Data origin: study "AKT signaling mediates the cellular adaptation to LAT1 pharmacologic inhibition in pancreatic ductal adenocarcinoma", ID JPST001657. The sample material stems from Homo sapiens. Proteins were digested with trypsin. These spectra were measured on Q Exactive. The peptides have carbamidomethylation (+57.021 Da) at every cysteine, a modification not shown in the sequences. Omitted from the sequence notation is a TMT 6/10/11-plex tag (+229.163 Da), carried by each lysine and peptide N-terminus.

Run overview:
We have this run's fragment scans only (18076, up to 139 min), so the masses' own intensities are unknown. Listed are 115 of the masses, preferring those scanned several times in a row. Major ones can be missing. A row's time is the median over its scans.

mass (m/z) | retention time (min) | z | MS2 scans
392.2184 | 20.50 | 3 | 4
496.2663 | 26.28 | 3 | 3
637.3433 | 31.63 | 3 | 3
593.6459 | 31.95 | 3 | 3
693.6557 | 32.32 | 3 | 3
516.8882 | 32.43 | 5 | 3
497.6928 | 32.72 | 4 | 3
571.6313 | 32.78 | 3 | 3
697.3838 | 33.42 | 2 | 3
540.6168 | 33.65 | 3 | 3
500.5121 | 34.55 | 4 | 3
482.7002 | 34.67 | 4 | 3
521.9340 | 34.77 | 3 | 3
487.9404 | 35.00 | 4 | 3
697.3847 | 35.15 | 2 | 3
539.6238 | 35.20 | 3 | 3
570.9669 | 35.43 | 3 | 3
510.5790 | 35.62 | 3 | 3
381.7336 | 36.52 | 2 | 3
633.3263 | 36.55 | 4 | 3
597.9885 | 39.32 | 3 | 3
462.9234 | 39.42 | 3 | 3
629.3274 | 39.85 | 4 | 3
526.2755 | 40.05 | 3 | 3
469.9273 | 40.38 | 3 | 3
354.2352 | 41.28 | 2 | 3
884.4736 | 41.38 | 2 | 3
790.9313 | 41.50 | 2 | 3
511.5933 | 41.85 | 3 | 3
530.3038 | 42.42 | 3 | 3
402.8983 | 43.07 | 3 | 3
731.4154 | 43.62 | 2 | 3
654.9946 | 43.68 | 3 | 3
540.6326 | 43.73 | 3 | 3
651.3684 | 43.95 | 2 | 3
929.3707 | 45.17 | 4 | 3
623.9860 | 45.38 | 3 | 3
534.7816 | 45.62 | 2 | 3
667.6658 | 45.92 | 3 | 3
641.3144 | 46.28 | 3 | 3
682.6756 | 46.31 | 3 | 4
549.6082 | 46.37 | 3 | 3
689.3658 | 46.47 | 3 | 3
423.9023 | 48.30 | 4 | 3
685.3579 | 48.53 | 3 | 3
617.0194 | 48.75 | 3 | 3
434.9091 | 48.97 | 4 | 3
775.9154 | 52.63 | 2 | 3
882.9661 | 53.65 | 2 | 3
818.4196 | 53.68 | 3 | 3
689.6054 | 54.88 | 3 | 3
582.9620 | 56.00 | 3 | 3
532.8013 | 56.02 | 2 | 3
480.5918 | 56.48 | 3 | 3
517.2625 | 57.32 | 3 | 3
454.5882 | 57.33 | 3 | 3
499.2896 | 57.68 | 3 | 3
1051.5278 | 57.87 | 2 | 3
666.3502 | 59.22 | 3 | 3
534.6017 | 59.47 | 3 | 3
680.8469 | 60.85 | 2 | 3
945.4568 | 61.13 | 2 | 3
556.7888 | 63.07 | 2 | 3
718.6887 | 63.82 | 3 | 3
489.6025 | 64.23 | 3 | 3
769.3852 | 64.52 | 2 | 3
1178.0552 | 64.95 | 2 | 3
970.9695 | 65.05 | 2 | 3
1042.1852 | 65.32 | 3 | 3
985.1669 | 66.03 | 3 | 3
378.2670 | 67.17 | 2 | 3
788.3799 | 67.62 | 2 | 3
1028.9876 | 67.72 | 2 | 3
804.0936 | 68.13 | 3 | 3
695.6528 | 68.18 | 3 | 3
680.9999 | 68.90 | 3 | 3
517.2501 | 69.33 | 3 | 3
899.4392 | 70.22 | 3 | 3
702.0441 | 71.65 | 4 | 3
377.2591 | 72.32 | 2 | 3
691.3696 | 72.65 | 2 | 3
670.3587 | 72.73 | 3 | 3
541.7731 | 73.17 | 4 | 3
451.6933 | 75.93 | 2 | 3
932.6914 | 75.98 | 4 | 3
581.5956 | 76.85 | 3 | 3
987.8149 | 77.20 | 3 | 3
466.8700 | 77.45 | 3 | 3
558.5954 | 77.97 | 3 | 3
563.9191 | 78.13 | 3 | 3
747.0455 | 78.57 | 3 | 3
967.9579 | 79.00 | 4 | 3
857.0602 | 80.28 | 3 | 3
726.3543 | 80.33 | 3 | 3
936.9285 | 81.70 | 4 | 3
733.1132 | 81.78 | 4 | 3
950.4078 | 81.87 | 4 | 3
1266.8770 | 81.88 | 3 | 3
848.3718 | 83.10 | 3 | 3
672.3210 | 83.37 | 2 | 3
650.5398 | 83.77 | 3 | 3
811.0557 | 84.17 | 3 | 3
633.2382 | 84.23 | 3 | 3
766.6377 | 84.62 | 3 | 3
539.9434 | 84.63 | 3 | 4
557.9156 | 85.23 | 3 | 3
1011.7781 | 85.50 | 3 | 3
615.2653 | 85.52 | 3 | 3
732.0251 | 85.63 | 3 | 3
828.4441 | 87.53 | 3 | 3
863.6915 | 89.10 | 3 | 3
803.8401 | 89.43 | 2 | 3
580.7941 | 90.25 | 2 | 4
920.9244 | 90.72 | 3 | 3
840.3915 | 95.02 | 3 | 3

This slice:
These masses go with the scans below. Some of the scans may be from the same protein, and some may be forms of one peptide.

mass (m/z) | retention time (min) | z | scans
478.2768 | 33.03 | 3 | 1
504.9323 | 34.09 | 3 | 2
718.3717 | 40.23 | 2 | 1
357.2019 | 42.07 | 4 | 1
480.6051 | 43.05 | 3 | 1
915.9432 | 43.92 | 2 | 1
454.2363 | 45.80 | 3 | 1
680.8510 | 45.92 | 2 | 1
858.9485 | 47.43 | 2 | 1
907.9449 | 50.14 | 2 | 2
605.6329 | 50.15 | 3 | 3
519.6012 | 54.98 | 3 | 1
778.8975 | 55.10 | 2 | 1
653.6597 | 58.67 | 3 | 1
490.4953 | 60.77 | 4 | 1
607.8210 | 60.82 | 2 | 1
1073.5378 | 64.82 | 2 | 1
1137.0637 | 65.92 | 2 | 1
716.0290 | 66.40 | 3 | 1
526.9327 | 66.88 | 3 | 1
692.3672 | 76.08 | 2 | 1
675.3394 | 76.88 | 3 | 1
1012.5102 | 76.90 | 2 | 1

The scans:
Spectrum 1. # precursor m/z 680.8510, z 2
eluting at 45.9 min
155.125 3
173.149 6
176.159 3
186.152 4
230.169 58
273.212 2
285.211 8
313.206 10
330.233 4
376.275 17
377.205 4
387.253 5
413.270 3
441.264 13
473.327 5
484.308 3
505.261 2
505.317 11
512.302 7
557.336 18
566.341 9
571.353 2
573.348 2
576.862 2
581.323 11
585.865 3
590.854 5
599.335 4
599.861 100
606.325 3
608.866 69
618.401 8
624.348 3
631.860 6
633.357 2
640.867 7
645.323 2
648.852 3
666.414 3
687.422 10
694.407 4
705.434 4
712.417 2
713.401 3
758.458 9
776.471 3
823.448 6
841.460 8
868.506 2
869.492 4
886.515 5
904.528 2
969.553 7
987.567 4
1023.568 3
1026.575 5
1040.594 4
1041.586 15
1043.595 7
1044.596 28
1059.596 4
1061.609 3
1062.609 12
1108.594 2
Best hit: M(ox)QAS(ph)IEK
Probability: 90%
Other contenders: none
Protein: Nucleophosmin (NPM1, P06748)
Interpreted peaks: 230.169 = cleaved tag, 376.275 = y1, 377.205 = b1, 441.264 = b2-CH4SO, 505.261 = b2, 505.317 = y2, 512.302 = b3-CH4SO, 618.401 = y3, 631.860 = precursor-H3PO4^2, 645.323 = b4-H3PO4, 648.852 = precursor-CH4SO^2, 687.422 = y4-H3PO4, 758.458 = y5-H3PO4, 886.515 = y6-H3PO4

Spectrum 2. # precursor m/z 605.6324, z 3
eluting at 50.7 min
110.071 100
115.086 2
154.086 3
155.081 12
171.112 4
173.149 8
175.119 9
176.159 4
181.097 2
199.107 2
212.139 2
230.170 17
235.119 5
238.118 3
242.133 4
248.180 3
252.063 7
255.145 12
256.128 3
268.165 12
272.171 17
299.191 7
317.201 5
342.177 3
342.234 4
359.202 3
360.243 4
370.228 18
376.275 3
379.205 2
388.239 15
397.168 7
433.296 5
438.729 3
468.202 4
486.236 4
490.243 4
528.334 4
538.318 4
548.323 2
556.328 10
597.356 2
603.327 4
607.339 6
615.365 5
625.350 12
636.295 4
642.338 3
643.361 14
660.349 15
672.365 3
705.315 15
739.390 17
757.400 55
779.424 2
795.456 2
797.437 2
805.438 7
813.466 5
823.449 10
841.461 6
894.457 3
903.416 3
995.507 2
Best hit: S(ph)APASPTHPGLMSPR
Probability: 65%
Other contenders: SAPAS(ph)PTHPGLMSPR, 25%; SAPASPT(ph)HPGLMSPR, 5%
Protein: Forkhead box protein K1 (FOXK1, P85037)
Interpreted peaks (first sequence): 110.071 = immonium H, 155.081 = int. PG, 171.112 = int. GL, 175.119 = y1, 181.097 = int. PT-H2O, 199.107 = int. PT, 230.170 = cleaved tag, 235.119 = int. HP, 238.118 = int. PAS-H2O, 255.145 = y2-NH3, 256.128 = int. PAS, 268.165 = int. PGL, 272.171 = y2, 342.177 = y3-NH3, 359.202 = y3, 370.228 = b2-H3PO4, 379.205 = y7^2, 397.168 = b1, 438.729 = y8-H2O^2, 468.202 = b2, 486.236 = int. PGLMS, 490.243 = y4, 538.318 = b4-H3PO4, 603.327 = y5, 625.350 = b5-H3PO4, 636.295 = b4, 642.338 = y6-H2O, 660.349 = y6, 705.315 = b5-H2O, 739.390 = y7-H2O, 757.400 = y7, 823.449 = b7-H3PO4, 894.457 = y8, 903.416 = b7-H2O, 995.507 = y9

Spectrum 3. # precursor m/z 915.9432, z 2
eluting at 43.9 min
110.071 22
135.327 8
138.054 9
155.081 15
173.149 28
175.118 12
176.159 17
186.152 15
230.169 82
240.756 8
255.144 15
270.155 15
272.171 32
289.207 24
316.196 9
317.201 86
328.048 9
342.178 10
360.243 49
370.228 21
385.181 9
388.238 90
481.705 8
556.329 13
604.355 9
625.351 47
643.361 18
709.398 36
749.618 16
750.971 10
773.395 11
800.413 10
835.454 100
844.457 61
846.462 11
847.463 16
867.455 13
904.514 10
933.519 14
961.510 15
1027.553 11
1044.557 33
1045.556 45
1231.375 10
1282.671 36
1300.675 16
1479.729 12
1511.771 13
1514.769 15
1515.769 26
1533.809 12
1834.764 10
Best hit: SAPASPT(ph)HPGLM(ox)SPR
Probability: 90%
Other contenders: SAPAS(ph)PTHPGLM(ox)SPR, 5%
Protein: Forkhead box protein K1 (FOXK1, P85037)
Interpreted peaks (first sequence): 110.071 = immonium H, 175.118 = y1, 230.169 = cleaved tag, 255.144 = y2-NH3, 272.171 = y2, 289.207 = a1, 317.201 = b1, 342.178 = y3-NH3, 360.243 = a2, 370.228 = b2-H2O, 388.238 = b2, 556.329 = b4, 625.351 = b5-H2O, 643.361 = b5, 709.398 = y7-CH4SO, 773.395 = y7

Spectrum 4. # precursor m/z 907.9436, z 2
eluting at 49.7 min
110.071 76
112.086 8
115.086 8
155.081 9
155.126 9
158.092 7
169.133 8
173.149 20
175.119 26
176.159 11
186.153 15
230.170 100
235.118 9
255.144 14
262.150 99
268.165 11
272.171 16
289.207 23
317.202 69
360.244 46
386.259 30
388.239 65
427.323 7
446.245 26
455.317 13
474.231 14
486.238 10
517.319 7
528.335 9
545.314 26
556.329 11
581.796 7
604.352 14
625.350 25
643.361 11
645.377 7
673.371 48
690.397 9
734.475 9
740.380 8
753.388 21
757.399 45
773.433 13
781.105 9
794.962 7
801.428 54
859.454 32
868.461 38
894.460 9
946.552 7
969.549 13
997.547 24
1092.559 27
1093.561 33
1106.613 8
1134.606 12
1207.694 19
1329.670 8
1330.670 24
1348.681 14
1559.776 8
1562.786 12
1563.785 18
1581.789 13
Relative to scan 3, the neutral mass is about 16.00 Da lighter. Shared peaks include scan 3's b1, b2, b4, y1 and y2. Shifted by that mass: that scan's y7 to 757.399.
Best hit: SAPAS(ph)PTHPGLMSPR
Probability: 80%
Other contenders: SAPASPT(ph)HPGLMSPR, 15%
Protein: Forkhead box protein K1 (FOXK1, P85037)
Interpreted peaks (first sequence): 110.071 = immonium H, 112.086 = immonium R-NH3, 158.092 = y1-NH3, 175.119 = y1, 230.170 = cleaved tag, 255.144 = y2-NH3, 268.165 = int. PGL, 272.171 = y2, 289.207 = a1, 317.202 = b1, 360.244 = a2, 388.239 = b2, 486.238 = int. PGLMS, 528.335 = a4, 556.329 = b4, 625.350 = b5-H3PO4, 740.380 = y7-NH3, 757.399 = y7, 894.460 = y8, 1092.559 = y10, 1093.561 = y10 M+1, 1329.670 = y13-H3PO4

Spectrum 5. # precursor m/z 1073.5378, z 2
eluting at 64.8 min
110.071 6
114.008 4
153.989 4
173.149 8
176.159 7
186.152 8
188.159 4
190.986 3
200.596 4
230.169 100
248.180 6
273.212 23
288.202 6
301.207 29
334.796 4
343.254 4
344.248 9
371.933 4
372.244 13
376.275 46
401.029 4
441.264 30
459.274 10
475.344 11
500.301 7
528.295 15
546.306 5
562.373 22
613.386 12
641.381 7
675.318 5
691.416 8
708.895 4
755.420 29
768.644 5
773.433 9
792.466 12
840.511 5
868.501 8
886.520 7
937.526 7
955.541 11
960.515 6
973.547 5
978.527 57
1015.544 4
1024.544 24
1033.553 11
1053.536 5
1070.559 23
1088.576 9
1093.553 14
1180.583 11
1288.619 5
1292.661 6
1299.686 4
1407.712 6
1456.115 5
Best hit: AASSLNLS(ph)N(deam)GETESVK
Probability: 90%
Other contenders: none
Protein: Mitogen-activated protein kinase kinase kinase kinase 4 (MAP4K4, O95819)
Interpreted peaks: 230.169 = cleaved tag, 273.212 = a1, 301.207 = b1, 344.248 = a2, 372.244 = b2, 376.275 = y1, 441.264 = b3-H2O, 459.274 = b3, 475.344 = y2, 528.295 = b4-H2O, 546.306 = b4, 562.373 = y3, 641.381 = b5-H2O, 691.416 = y4, 755.420 = b6-H2O, 773.433 = b6, 792.466 = y5, 868.501 = b7-H2O, 886.520 = b7, 955.541 = b8-H3PO4, 960.515 = y7-H2O, 978.527 = y7, 1024.544 = precursor-H3PO4^2, 1070.559 = b9-H3PO4, 1093.553 = y8

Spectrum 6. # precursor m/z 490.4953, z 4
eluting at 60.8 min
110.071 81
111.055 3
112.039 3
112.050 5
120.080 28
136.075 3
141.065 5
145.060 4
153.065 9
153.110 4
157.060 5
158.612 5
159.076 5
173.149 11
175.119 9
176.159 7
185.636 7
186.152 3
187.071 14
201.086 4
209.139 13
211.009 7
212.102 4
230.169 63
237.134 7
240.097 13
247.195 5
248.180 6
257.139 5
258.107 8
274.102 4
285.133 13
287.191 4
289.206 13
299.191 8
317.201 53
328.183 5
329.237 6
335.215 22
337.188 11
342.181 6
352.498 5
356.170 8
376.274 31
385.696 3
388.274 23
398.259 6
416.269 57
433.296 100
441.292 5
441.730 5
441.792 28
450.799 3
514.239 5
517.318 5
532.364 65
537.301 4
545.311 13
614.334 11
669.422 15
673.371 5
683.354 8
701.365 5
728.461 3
Best hit: SVES(ph)SSGEAFHVGK
Probability: 60%
Other contenders: SVESS(ph)SGEAFHVGK, 20%; SVESSS(ph)GEAFHVGK, 15%
Protein: Alpha-2-HS-glycoprotein (AHSG, P12763, Bos taurus), a common contaminant
Interpreted peaks (first sequence): 110.071 = immonium H, 120.080 = immonium F, 145.060 = int. SG, 159.076 = int. GE-CO, 187.071 = int. GE, 201.086 = int. EA, 209.139 = int. HV-CO, 230.169 = cleaved tag, 237.134 = int. HV, 240.097 = int. GEA-H2O, 257.139 = int. FH-CO, 258.107 = int. GEA, 274.102 = int. SGE, 285.133 = int. FH, 289.206 = a1, 317.201 = b1, 335.215 = y4^2, 356.170 = int. AFH, 376.274 = y1, 388.274 = a2, 398.259 = b2-H2O, 416.269 = b2, 433.296 = y2, 517.318 = a3, 532.364 = y3, 537.301 = y8^2, 545.311 = b3, 614.334 = b4-H3PO4, 669.422 = y4, 701.365 = b5-H3PO4

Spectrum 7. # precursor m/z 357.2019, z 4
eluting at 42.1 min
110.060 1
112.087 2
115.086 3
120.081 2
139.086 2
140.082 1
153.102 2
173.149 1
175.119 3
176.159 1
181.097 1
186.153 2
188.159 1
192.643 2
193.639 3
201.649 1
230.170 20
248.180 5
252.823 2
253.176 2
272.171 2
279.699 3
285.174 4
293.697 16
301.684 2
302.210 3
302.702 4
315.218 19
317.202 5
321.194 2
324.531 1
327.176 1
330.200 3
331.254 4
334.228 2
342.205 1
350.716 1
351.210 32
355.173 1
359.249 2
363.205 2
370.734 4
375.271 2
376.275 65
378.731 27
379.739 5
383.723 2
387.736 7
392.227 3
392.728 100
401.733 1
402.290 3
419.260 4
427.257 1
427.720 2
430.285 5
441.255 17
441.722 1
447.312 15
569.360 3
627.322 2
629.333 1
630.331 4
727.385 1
Best hit: SIRDT(ph)PAK
Probability: 99%
Other contenders: none
Protein: Nucleophosmin (NPM1, P06748)
Interpreted peaks: 112.087 = immonium R-NH3, 230.170 = cleaved tag, 293.697 = b3^2, 317.202 = b1, 342.205 = b4-H2O^2, 351.210 = b4^2, 359.249 = y1-NH3, 376.275 = y1, 392.728 = b5-H3PO4^2, 402.290 = a2, 430.285 = b2, 441.255 = b6-H3PO4^2, 441.722 = b5^2, 447.312 = y2, 569.360 = b3-NH3

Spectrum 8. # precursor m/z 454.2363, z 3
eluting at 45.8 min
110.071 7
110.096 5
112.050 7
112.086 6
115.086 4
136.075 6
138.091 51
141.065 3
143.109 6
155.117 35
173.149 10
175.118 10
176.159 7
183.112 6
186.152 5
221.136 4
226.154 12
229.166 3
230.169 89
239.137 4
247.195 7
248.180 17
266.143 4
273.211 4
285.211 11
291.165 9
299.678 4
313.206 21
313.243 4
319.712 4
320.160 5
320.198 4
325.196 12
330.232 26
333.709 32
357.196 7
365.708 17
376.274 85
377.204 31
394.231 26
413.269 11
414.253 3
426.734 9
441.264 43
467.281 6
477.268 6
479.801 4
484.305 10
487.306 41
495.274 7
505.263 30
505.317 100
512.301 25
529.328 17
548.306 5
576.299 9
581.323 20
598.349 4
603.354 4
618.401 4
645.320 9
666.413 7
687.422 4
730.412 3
The same neutral mass as scan 1, at another charge and at about the same time. Recurring here: scan 1's b1, b2, y1, y2 and y3.
Best hit: M(ox)QAS(ph)IEK
Probability: 99%
Other contenders: none
Protein: Nucleophosmin (NPM1, P06748)
Interpreted peaks: 230.169 = cleaved tag, 376.274 = y1, 377.204 = b1, 441.264 = b2-CH4SO, 477.268 = a2, 487.306 = y2-H2O, 505.263 = b2, 505.317 = y2, 512.301 = b3-CH4SO, 548.306 = a3, 576.299 = b3, 618.401 = y3, 645.320 = b4-H3PO4, 687.422 = y4-H3PO4

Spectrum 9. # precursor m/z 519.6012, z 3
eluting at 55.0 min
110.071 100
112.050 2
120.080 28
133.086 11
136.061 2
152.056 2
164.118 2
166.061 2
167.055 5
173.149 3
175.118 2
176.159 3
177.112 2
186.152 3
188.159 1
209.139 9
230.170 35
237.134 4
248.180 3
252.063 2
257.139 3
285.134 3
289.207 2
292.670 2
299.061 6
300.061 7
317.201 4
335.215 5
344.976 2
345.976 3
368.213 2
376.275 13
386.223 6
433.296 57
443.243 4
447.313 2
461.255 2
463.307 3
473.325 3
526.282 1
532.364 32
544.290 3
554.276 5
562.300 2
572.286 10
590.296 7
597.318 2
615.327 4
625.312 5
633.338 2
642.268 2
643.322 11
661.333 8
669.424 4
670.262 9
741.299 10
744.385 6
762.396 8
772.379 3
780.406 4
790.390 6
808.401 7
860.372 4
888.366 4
Best hit: SS(ph)GEAFHVGK
Probability: 95%
Other contenders: none
Protein: Alpha-2-HS-glycoprotein (AHSG, P12763, Bos taurus), a common contaminant
Interpreted peaks: 110.071 = immonium H, 120.080 = immonium F, 209.139 = int. HV-CO, 230.170 = cleaved tag, 237.134 = int. HV, 257.139 = int. FH-CO, 285.134 = int. FH, 289.207 = a1, 317.201 = b1, 335.215 = y4^2, 376.275 = y1, 386.223 = b2-H3PO4, 433.296 = y2, 443.243 = b3-H3PO4, 532.364 = y3, 572.286 = b4-H3PO4, 642.268 = a4, 643.322 = b5-H3PO4, 669.424 = y4, 670.262 = b4, 741.299 = b5, 790.390 = b6-H3PO4, 860.372 = a6, 888.366 = b6

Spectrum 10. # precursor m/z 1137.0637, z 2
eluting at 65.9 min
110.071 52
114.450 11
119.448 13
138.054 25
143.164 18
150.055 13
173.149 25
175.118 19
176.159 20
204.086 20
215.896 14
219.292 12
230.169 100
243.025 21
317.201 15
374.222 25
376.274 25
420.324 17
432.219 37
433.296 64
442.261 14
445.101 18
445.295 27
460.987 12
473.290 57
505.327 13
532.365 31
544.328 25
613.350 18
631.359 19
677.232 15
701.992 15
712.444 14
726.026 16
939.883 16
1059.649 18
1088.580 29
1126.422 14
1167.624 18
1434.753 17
Best hit: SGVASVES(ph)SSGEAFHVGK
Probability: 30%
Other contenders: SGVASVESSS(ph)GEAFHVGK, 25%; SGVASVESS(ph)SGEAFHVGK, 25%; SGVAS(ph)VESSSGEAFHVGK, 5%
Protein: Alpha-2-HS-glycoprotein (AHSG, P12763, Bos taurus), a common contaminant
Interpreted peaks (first sequence): 110.071 = immonium H, 230.169 = cleaved tag, 317.201 = b1, 374.222 = b2, 376.274 = y1, 433.296 = y2, 445.295 = a3, 473.290 = b3, 532.365 = y3, 544.328 = b4, 613.350 = b5-H2O, 631.359 = b5

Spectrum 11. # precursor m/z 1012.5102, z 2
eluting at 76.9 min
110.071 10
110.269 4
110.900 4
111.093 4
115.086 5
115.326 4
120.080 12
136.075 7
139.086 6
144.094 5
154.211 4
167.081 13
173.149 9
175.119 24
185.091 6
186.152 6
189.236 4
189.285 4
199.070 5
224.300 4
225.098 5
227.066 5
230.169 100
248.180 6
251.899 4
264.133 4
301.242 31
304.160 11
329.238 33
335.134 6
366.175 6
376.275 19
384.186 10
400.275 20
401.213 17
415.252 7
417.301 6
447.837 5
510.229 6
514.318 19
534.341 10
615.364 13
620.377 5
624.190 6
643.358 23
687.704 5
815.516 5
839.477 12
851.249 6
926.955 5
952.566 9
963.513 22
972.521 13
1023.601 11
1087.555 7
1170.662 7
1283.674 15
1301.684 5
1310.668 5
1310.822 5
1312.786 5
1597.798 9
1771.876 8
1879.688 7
Best hit: VANEPVLAFTQGS(ph)PER
Probability: 85%
Other contenders: VANEPVLAFT(ph)QGSPER, 10%
Protein: Delta-1-pyrroline-5-carboxylate dehydrogenase, mitochondrial (ALDH4A1, P30038)
Interpreted peaks (first sequence): 120.080 = immonium F, 175.119 = y1, 230.169 = cleaved tag, 301.242 = a1, 304.160 = y2, 329.238 = b1, 384.186 = y3-NH3, 400.275 = b2, 401.213 = y3, 514.318 = b3, 615.364 = a4, 643.358 = b4, 839.477 = b6, 952.566 = b7, 963.513 = precursor-H3PO4^2, 1023.601 = b8, 1087.555 = y10-H3PO4, 1170.662 = b9, 1283.674 = y12-H3PO4, 1597.798 = y15-H3PO4

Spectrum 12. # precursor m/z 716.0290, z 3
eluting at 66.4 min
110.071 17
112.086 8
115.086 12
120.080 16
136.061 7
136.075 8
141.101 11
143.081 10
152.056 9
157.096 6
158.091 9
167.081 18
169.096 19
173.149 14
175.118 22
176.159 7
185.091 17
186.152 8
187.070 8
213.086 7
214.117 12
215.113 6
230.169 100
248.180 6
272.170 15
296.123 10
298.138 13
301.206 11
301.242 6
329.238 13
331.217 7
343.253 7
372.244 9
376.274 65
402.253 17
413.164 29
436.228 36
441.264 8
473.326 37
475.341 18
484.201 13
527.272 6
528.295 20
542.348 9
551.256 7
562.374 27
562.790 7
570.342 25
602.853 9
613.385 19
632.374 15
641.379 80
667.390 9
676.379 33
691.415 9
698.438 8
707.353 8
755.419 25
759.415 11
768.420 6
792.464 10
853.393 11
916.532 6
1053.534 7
Same neutral mass as scan 5, at another charge, but 2 min later. A modification may sit on another residue here, which would move the fragments between the two sites. Shared peaks include scan 5's b1, b2, y1, y2, y3, y4 and y5.
Best hit: AAS(ph)SLNLSN(deam)GETESVK
Probability: 65%
Other contenders: AAS(ph)SLNLSNGETESVK at M+1, 15%; AASS(ph)LNLSNGETESVK at M+1, 10%
Protein: Mitogen-activated protein kinase kinase kinase kinase 4 (MAP4K4, O95819)
Interpreted peaks (first sequence): 230.169 = cleaved tag, 301.206 = b1, 372.244 = b2, 376.274 = y1, 441.264 = b3-H3PO4, 475.341 = y2, 528.295 = b4-H3PO4, 562.374 = y3, 641.379 = b5-H3PO4, 691.415 = y4, 755.419 = b6-H3PO4, 792.464 = y5, 853.393 = b6

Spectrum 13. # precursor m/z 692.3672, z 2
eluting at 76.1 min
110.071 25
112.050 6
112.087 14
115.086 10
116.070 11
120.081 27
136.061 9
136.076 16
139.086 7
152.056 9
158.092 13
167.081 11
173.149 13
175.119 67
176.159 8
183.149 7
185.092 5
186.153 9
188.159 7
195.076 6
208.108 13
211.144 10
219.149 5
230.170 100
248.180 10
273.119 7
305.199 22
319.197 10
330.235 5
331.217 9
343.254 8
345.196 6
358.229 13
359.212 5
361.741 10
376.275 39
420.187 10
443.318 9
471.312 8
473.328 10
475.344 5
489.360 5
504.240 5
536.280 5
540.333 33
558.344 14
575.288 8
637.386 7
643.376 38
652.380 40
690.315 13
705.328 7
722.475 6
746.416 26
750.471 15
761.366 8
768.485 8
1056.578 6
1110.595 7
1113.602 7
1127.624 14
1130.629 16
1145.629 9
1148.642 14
Best hit: no confident match

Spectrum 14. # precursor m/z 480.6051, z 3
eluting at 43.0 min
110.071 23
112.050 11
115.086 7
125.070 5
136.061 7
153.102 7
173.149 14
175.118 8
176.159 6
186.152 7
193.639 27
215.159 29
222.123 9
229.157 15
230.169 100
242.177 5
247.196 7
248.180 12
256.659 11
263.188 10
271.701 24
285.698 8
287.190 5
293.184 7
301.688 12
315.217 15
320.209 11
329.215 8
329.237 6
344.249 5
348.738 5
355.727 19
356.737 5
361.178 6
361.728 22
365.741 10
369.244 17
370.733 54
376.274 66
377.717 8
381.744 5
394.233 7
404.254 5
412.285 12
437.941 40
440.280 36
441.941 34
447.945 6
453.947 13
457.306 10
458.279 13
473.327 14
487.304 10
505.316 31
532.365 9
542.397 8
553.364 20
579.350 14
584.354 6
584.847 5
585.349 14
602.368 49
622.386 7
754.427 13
Best hit: RAIST(ph)PEK
Probability: 65%
Other contenders: RAIS(ph)TPEK, 35%
Protein: Condensin-2 complex subunit D3 (NCAPD3, P42695)
Interpreted peaks (first sequence): 193.639 = b1^2, 229.157 = b2^2, 230.169 = cleaved tag, 285.698 = b3^2, 301.688 = y3^2, 320.209 = b4-H2O^2, 329.215 = b4^2, 370.733 = b5-H3PO4^2, 376.274 = y1, 440.280 = b2-NH3, 447.945 = precursor-H3PO4^3, 457.306 = b2, 487.304 = y2-H2O, 505.316 = y2, 542.397 = a3, 553.364 = b3-NH3, 584.354 = y3-H2O, 602.368 = y3

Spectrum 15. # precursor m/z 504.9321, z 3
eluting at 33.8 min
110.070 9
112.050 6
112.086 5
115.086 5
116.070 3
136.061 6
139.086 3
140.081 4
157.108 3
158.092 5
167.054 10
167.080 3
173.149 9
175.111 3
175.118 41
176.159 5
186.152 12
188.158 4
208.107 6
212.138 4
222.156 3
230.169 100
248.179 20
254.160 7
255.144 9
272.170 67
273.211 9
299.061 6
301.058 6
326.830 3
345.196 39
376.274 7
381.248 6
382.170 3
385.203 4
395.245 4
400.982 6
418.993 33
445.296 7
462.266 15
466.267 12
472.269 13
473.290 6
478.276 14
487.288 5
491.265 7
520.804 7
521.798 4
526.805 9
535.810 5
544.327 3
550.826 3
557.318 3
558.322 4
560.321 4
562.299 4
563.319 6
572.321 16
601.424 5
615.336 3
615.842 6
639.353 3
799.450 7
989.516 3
Best hit: DSKPSST(ph)PR
Probability: 60%
Other contenders: DSKPSS(ph)TPR, 25%; DSKPS(ph)STPR, 15%
Protein: Nucleophosmin (NPM1, P06748)
Interpreted peaks (first sequence): 112.086 = immonium R-NH3, 157.108 = y1-H2O, 158.092 = y1-NH3, 175.118 = y1, 230.169 = cleaved tag, 254.160 = y2-H2O, 255.144 = y2-NH3, 272.170 = y2, 345.196 = b1, 395.245 = b3^2, 472.269 = precursor-H3PO4^3, 487.288 = b5^2, 521.798 = b6-H2O^2, 535.810 = y8-H3PO4^2, 572.321 = b7-H3PO4^2

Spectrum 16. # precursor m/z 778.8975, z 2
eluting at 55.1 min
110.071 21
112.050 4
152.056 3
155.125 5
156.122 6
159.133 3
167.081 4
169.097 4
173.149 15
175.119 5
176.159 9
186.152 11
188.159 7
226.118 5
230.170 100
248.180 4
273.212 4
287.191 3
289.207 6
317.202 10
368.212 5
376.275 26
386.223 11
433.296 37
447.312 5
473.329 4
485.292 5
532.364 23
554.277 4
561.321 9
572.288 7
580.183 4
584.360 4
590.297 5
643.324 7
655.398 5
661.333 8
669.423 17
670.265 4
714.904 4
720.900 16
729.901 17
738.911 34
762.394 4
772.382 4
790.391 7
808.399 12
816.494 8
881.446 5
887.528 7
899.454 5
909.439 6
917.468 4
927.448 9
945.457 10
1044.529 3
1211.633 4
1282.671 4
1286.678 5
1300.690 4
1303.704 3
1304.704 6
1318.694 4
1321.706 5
Same neutral mass as scan 9, in a different charge state and at about the same time. Shared peaks include scan 9's b1, b4, y1, y2, y3 and y4.
Best hit: SS(ph)GEAFHVGK
Probability: 98%
Other contenders: none
Protein: Alpha-2-HS-glycoprotein (AHSG, P12763, Bos taurus), a common contaminant
Interpreted peaks: 110.071 = immonium H, 230.170 = cleaved tag, 289.207 = a1, 317.202 = b1, 376.275 = y1, 386.223 = b2-H3PO4, 433.296 = y2, 532.364 = y3, 572.288 = b4-H3PO4, 643.324 = b5-H3PO4, 669.423 = y4, 670.265 = b4, 729.901 = precursor-H3PO4^2, 790.391 = b6-H3PO4, 816.494 = y5, 887.528 = y6, 927.448 = b7-H3PO4

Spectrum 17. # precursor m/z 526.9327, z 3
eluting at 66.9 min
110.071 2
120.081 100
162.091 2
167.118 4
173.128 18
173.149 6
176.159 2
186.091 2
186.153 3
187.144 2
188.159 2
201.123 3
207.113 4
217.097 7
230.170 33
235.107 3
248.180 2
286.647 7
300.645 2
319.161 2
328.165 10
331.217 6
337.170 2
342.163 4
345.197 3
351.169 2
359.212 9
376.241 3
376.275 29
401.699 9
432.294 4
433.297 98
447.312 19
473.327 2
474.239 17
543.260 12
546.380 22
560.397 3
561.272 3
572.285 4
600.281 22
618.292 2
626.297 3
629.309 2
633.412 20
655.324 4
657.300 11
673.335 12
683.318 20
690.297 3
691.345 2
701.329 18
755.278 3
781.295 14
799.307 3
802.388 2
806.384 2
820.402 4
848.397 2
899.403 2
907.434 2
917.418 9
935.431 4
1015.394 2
Best hit: EDS(ph)GTFSLGK
Probability: 70%
Other contenders: EDSGT(ph)FSLGK, 30%
Protein: Interferon-inducible double-stranded RNA-dependent protein kinase activator A (PRKRA, O75569)
Interpreted peaks (first sequence): 120.081 = immonium F, 173.128 = int. SL-CO, 201.123 = int. SL, 207.113 = int. FS-CO, 217.097 = int. FS-H2O, 230.170 = cleaved tag, 235.107 = int. FS, 331.217 = a1, 359.212 = b1, 376.275 = y1, 433.297 = y2, 474.239 = b2, 543.260 = b3-H3PO4, 546.380 = y3, 600.281 = b4-H3PO4, 633.412 = y4, 701.329 = b5-H3PO4, 781.295 = b5-H2O, 799.307 = b5, 848.397 = b6-H3PO4, 935.431 = b7-H3PO4, 1015.394 = b7-H2O

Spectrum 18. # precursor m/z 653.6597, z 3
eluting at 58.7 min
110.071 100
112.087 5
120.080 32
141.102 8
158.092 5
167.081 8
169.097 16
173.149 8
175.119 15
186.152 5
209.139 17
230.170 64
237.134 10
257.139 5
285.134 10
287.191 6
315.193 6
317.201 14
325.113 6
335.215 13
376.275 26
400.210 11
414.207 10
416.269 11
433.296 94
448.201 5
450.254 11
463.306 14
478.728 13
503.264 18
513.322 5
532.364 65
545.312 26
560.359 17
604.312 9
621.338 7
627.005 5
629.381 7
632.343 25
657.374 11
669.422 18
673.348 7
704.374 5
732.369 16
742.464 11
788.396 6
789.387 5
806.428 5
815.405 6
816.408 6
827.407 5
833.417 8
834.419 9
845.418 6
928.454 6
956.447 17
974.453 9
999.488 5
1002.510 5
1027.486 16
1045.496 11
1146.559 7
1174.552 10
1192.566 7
Relative to scan 9, this peptide measures about 402.18 Da heavier. The peaks in common include that scan's b1, y1, y2, y3, y4 and y4^2.
Best hit: SVESS(ph)SGEAFHVGK
Probability: 50%
Other contenders: SVESSS(ph)GEAFHVGK, 45%
Protein: Alpha-2-HS-glycoprotein (AHSG, P12763, Bos taurus), a common contaminant
Interpreted peaks (first sequence): 110.071 = immonium H, 120.080 = immonium F, 209.139 = int. HV-CO, 230.170 = cleaved tag, 237.134 = int. HV, 257.139 = int. FH-CO, 285.134 = int. FH, 317.201 = b1, 335.215 = y4^2, 376.275 = y1, 416.269 = b2, 433.296 = y2, 532.364 = y3, 545.312 = b3, 632.343 = b4, 669.422 = y4, 788.396 = b6-H3PO4, 845.418 = b7-H3PO4, 974.453 = b8-H3PO4, 1045.496 = b9-H3PO4, 1192.566 = b10-H3PO4

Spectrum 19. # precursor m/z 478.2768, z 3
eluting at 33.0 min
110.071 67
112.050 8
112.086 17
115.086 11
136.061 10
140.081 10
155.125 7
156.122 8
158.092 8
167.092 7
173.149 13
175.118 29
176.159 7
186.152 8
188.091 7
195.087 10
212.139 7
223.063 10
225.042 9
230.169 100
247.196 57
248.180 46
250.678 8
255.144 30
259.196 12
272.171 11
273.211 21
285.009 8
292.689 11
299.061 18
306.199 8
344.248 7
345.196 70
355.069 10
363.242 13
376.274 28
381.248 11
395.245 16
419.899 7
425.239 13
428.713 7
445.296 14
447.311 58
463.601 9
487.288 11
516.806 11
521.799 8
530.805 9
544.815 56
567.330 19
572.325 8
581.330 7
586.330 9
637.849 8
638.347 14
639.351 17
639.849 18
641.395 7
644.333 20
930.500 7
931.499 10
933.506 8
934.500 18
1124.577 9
Best hit: DSKPSSTPR
Probability: 99%
Other contenders: none
Protein: Nucleophosmin (NPM1, P06748)
Interpreted peaks: 112.086 = immonium R-NH3, 158.092 = y1-NH3, 175.118 = y1, 230.169 = cleaved tag, 255.144 = y2-NH3, 272.171 = y2, 345.196 = b1, 395.245 = b3^2, 487.288 = b5^2, 521.799 = b6-H2O^2, 530.805 = b6^2, 544.815 = y8^2, 572.325 = b7-H2O^2, 581.330 = b7^2, 644.333 = y6

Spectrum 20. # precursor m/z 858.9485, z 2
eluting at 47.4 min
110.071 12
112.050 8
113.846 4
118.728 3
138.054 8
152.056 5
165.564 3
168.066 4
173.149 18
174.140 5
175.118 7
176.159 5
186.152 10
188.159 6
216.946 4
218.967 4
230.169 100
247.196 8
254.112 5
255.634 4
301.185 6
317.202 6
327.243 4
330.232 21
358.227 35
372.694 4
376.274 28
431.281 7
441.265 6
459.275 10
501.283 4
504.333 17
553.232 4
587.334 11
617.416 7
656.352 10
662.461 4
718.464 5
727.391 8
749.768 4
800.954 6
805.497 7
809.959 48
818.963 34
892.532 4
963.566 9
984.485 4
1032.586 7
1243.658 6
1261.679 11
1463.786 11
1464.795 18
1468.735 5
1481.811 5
Best hit: QTQS(ph)ASSTLQK
Probability: 99%
Other contenders: none
Protein: Mitogen-activated protein kinase kinase kinase kinase 4 (MAP4K4, O95819)
Interpreted peaks: 230.169 = cleaved tag, 330.232 = a1, 358.227 = b1, 376.274 = y1, 431.281 = a2, 441.265 = b2-H2O, 459.275 = b2, 504.333 = y2, 587.334 = b3, 617.416 = y3, 656.352 = b4-H3PO4, 718.464 = y4, 727.391 = b5-H3PO4, 805.497 = y5, 809.959 = precursor-H3PO4^2, 892.532 = y6, 963.566 = y7, 1032.586 = y8-H3PO4

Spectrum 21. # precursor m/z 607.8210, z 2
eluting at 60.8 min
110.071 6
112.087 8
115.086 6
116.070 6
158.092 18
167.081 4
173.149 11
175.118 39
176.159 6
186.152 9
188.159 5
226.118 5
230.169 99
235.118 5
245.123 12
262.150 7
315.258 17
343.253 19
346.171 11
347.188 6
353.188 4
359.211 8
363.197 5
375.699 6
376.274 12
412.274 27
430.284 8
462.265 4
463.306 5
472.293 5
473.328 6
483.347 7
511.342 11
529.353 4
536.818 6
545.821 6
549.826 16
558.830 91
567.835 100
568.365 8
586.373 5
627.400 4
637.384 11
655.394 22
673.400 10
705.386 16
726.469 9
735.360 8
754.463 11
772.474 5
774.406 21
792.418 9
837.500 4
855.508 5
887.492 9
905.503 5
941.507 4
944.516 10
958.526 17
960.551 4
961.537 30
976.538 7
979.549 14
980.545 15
Best hit: LS(ph)VGSVTSR
Probability: 85%
Other contenders: LSVGS(ph)VTSR, 15%
Protein: Transcription initiation factor TFIID subunit 9 (TAF9, Q16594)
Interpreted peaks (first sequence): 112.087 = immonium R-NH3, 158.092 = y1-NH3, 175.118 = y1, 230.169 = cleaved tag, 245.123 = y2-NH3, 262.150 = y2, 315.258 = a1, 343.253 = b1, 346.171 = y3-NH3, 363.197 = y3, 412.274 = b2-H3PO4, 462.265 = y4, 511.342 = b3-H3PO4, 558.830 = precursor-H3PO4^2, 568.365 = b4-H3PO4, 655.394 = b5-H3PO4, 705.386 = y7, 735.360 = b5-H2O, 754.463 = b6-H3PO4, 774.406 = y8-H3PO4, 855.508 = b7-H3PO4

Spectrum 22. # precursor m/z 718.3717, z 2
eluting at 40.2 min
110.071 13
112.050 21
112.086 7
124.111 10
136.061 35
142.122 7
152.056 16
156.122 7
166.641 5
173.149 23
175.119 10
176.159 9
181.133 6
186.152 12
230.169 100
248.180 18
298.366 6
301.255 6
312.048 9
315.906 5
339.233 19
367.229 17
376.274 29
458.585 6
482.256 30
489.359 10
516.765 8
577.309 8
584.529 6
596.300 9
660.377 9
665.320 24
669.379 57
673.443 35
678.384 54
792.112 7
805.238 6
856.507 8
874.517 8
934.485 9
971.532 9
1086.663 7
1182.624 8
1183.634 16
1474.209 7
Best hit: HDGGS(ph)PSIK
Probability: 99%
Other contenders: none
Protein: Mediator of RNA polymerase II transcription subunit 1 (MED1, Q15648)
Interpreted peaks: 110.071 = immonium H, 230.169 = cleaved tag, 339.233 = a1, 367.229 = b1, 376.274 = y1, 482.256 = b2, 489.359 = y2, 596.300 = b4, 665.320 = b5-H3PO4, 669.379 = precursor-H3PO4^2, 673.443 = y4, 856.507 = y7-H3PO4, 971.532 = y8-H3PO4

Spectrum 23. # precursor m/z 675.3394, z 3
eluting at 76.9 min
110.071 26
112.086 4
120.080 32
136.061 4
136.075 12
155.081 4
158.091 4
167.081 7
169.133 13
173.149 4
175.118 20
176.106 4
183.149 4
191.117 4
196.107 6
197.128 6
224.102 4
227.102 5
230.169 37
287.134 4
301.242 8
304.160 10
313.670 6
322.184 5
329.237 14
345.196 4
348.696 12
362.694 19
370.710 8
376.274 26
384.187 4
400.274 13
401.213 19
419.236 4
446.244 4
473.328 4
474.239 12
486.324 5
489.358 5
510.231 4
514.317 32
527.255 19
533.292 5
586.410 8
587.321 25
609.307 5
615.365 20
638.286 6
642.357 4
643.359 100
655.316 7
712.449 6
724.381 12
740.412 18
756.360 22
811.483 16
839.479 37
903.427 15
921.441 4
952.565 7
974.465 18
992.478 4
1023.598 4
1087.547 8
The same neutral mass as scan 11, in a different charge state and at about the same time. Recurring here: that scan's b3, b4, b6, b7, b8, y1, y2 and y3.
Best hit: VANEPVLAFTQGS(ph)PER
Probability: 99%
Other contenders: none
Protein: Delta-1-pyrroline-5-carboxylate dehydrogenase, mitochondrial (ALDH4A1, P30038)
Interpreted peaks: 112.086 = immonium R-NH3, 120.080 = immonium F, 158.091 = y1-NH3, 169.133 = int. PV-CO, 175.118 = y1, 197.128 = int. PV, 227.102 = int. EP, 230.169 = cleaved tag, 287.134 = y2-NH3, 301.242 = a1, 304.160 = y2, 329.237 = b1, 384.187 = y3-NH3, 400.274 = b2, 401.213 = y3, 486.324 = a3, 514.317 = b3, 527.255 = y5-H3PO4, 615.365 = a4, 643.359 = b4, 655.316 = y6-H3PO4, 740.412 = b5, 756.360 = y7-H3PO4, 811.483 = a6, 839.479 = b6, 903.427 = y8-H3PO4, 952.565 = b7, 974.465 = y9-H3PO4, 1023.598 = b8, 1087.547 = y10-H3PO4

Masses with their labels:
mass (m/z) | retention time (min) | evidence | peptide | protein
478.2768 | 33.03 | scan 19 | DSKPSSTPR | NPM1
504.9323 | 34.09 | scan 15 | DSKPSST(ph)PR (site uncertain) | NPM1
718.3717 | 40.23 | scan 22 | HDGGS(ph)PSIK | MED1
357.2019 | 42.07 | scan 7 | SIRDT(ph)PAK | NPM1
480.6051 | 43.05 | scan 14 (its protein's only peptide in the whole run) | RAIST(ph)PEK (site uncertain) | NCAPD3 (rests on one peptide)
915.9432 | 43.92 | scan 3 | SAPASPT(ph)HPGLM(ox)SPR (site uncertain) | FOXK1
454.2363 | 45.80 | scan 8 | M(ox)QAS(ph)IEK | NPM1
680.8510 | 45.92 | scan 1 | M(ox)QAS(ph)IEK | NPM1
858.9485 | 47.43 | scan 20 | QTQS(ph)ASSTLQK | MAP4K4
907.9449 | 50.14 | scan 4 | SAPAS(ph)PTHPGLMSPR (site uncertain) | FOXK1
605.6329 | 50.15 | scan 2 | S(ph)APASPTHPGLMSPR (site uncertain) | FOXK1
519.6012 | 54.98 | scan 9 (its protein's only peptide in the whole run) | SS(ph)GEAFHVGK | AHSG of Bos taurus, a contaminant (rests on one peptide)
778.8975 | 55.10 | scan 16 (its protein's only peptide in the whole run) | SS(ph)GEAFHVGK | AHSG of Bos taurus, a contaminant (rests on one peptide)
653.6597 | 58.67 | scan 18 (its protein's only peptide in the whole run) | SVESS(ph)SGEAFHVGK (site uncertain) | AHSG of Bos taurus, a contaminant (rests on one peptide)
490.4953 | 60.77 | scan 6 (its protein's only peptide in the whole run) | SVES(ph)SSGEAFHVGK (site uncertain) | AHSG of Bos taurus, a contaminant (rests on one peptide)
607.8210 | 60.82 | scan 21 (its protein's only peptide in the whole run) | LS(ph)VGSVTSR (site uncertain) | TAF9 (rests on one peptide)
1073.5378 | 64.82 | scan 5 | AASSLNLS(ph)N(deam)GETESVK | MAP4K4
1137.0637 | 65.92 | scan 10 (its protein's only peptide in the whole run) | SGVASVES(ph)SSGEAFHVGK (site uncertain) | AHSG of Bos taurus, a contaminant (rests on one peptide)
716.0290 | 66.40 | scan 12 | AAS(ph)SLNLSN(deam)GETESVK (modification uncertain) | MAP4K4
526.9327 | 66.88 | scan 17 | EDS(ph)GTFSLGK (site uncertain) | PRKRA
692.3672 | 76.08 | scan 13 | unlabelled | -
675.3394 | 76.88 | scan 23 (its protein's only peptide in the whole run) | VANEPVLAFTQGS(ph)PER | ALDH4A1 (rests on one peptide)
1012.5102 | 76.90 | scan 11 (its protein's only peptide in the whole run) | VANEPVLAFTQGS(ph)PER (site uncertain) | ALDH4A1 (rests on one peptide)

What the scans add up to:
- Scans 1, 7, 8, 15 and 19: 3 peptides of Nucleophosmin (NPM1, P06748). These scans cover residues 195-202, 213-221 and 251-257 of its 294 residues.
- Scans 5, 12 and 20: 2 peptides of Mitogen-activated protein kinase kinase kinase kinase 4 (MAP4K4, O95819). These scans cover residues 798-813 and 839-849 of its 1239 residues.
- Scans 6, 9, 10, 16 and 18: 3 peptides of Alpha-2-HS-glycoprotein (AHSG, P12763, Bos taurus), a common contaminant. These scans cover residues 316-333 of its 359 residues.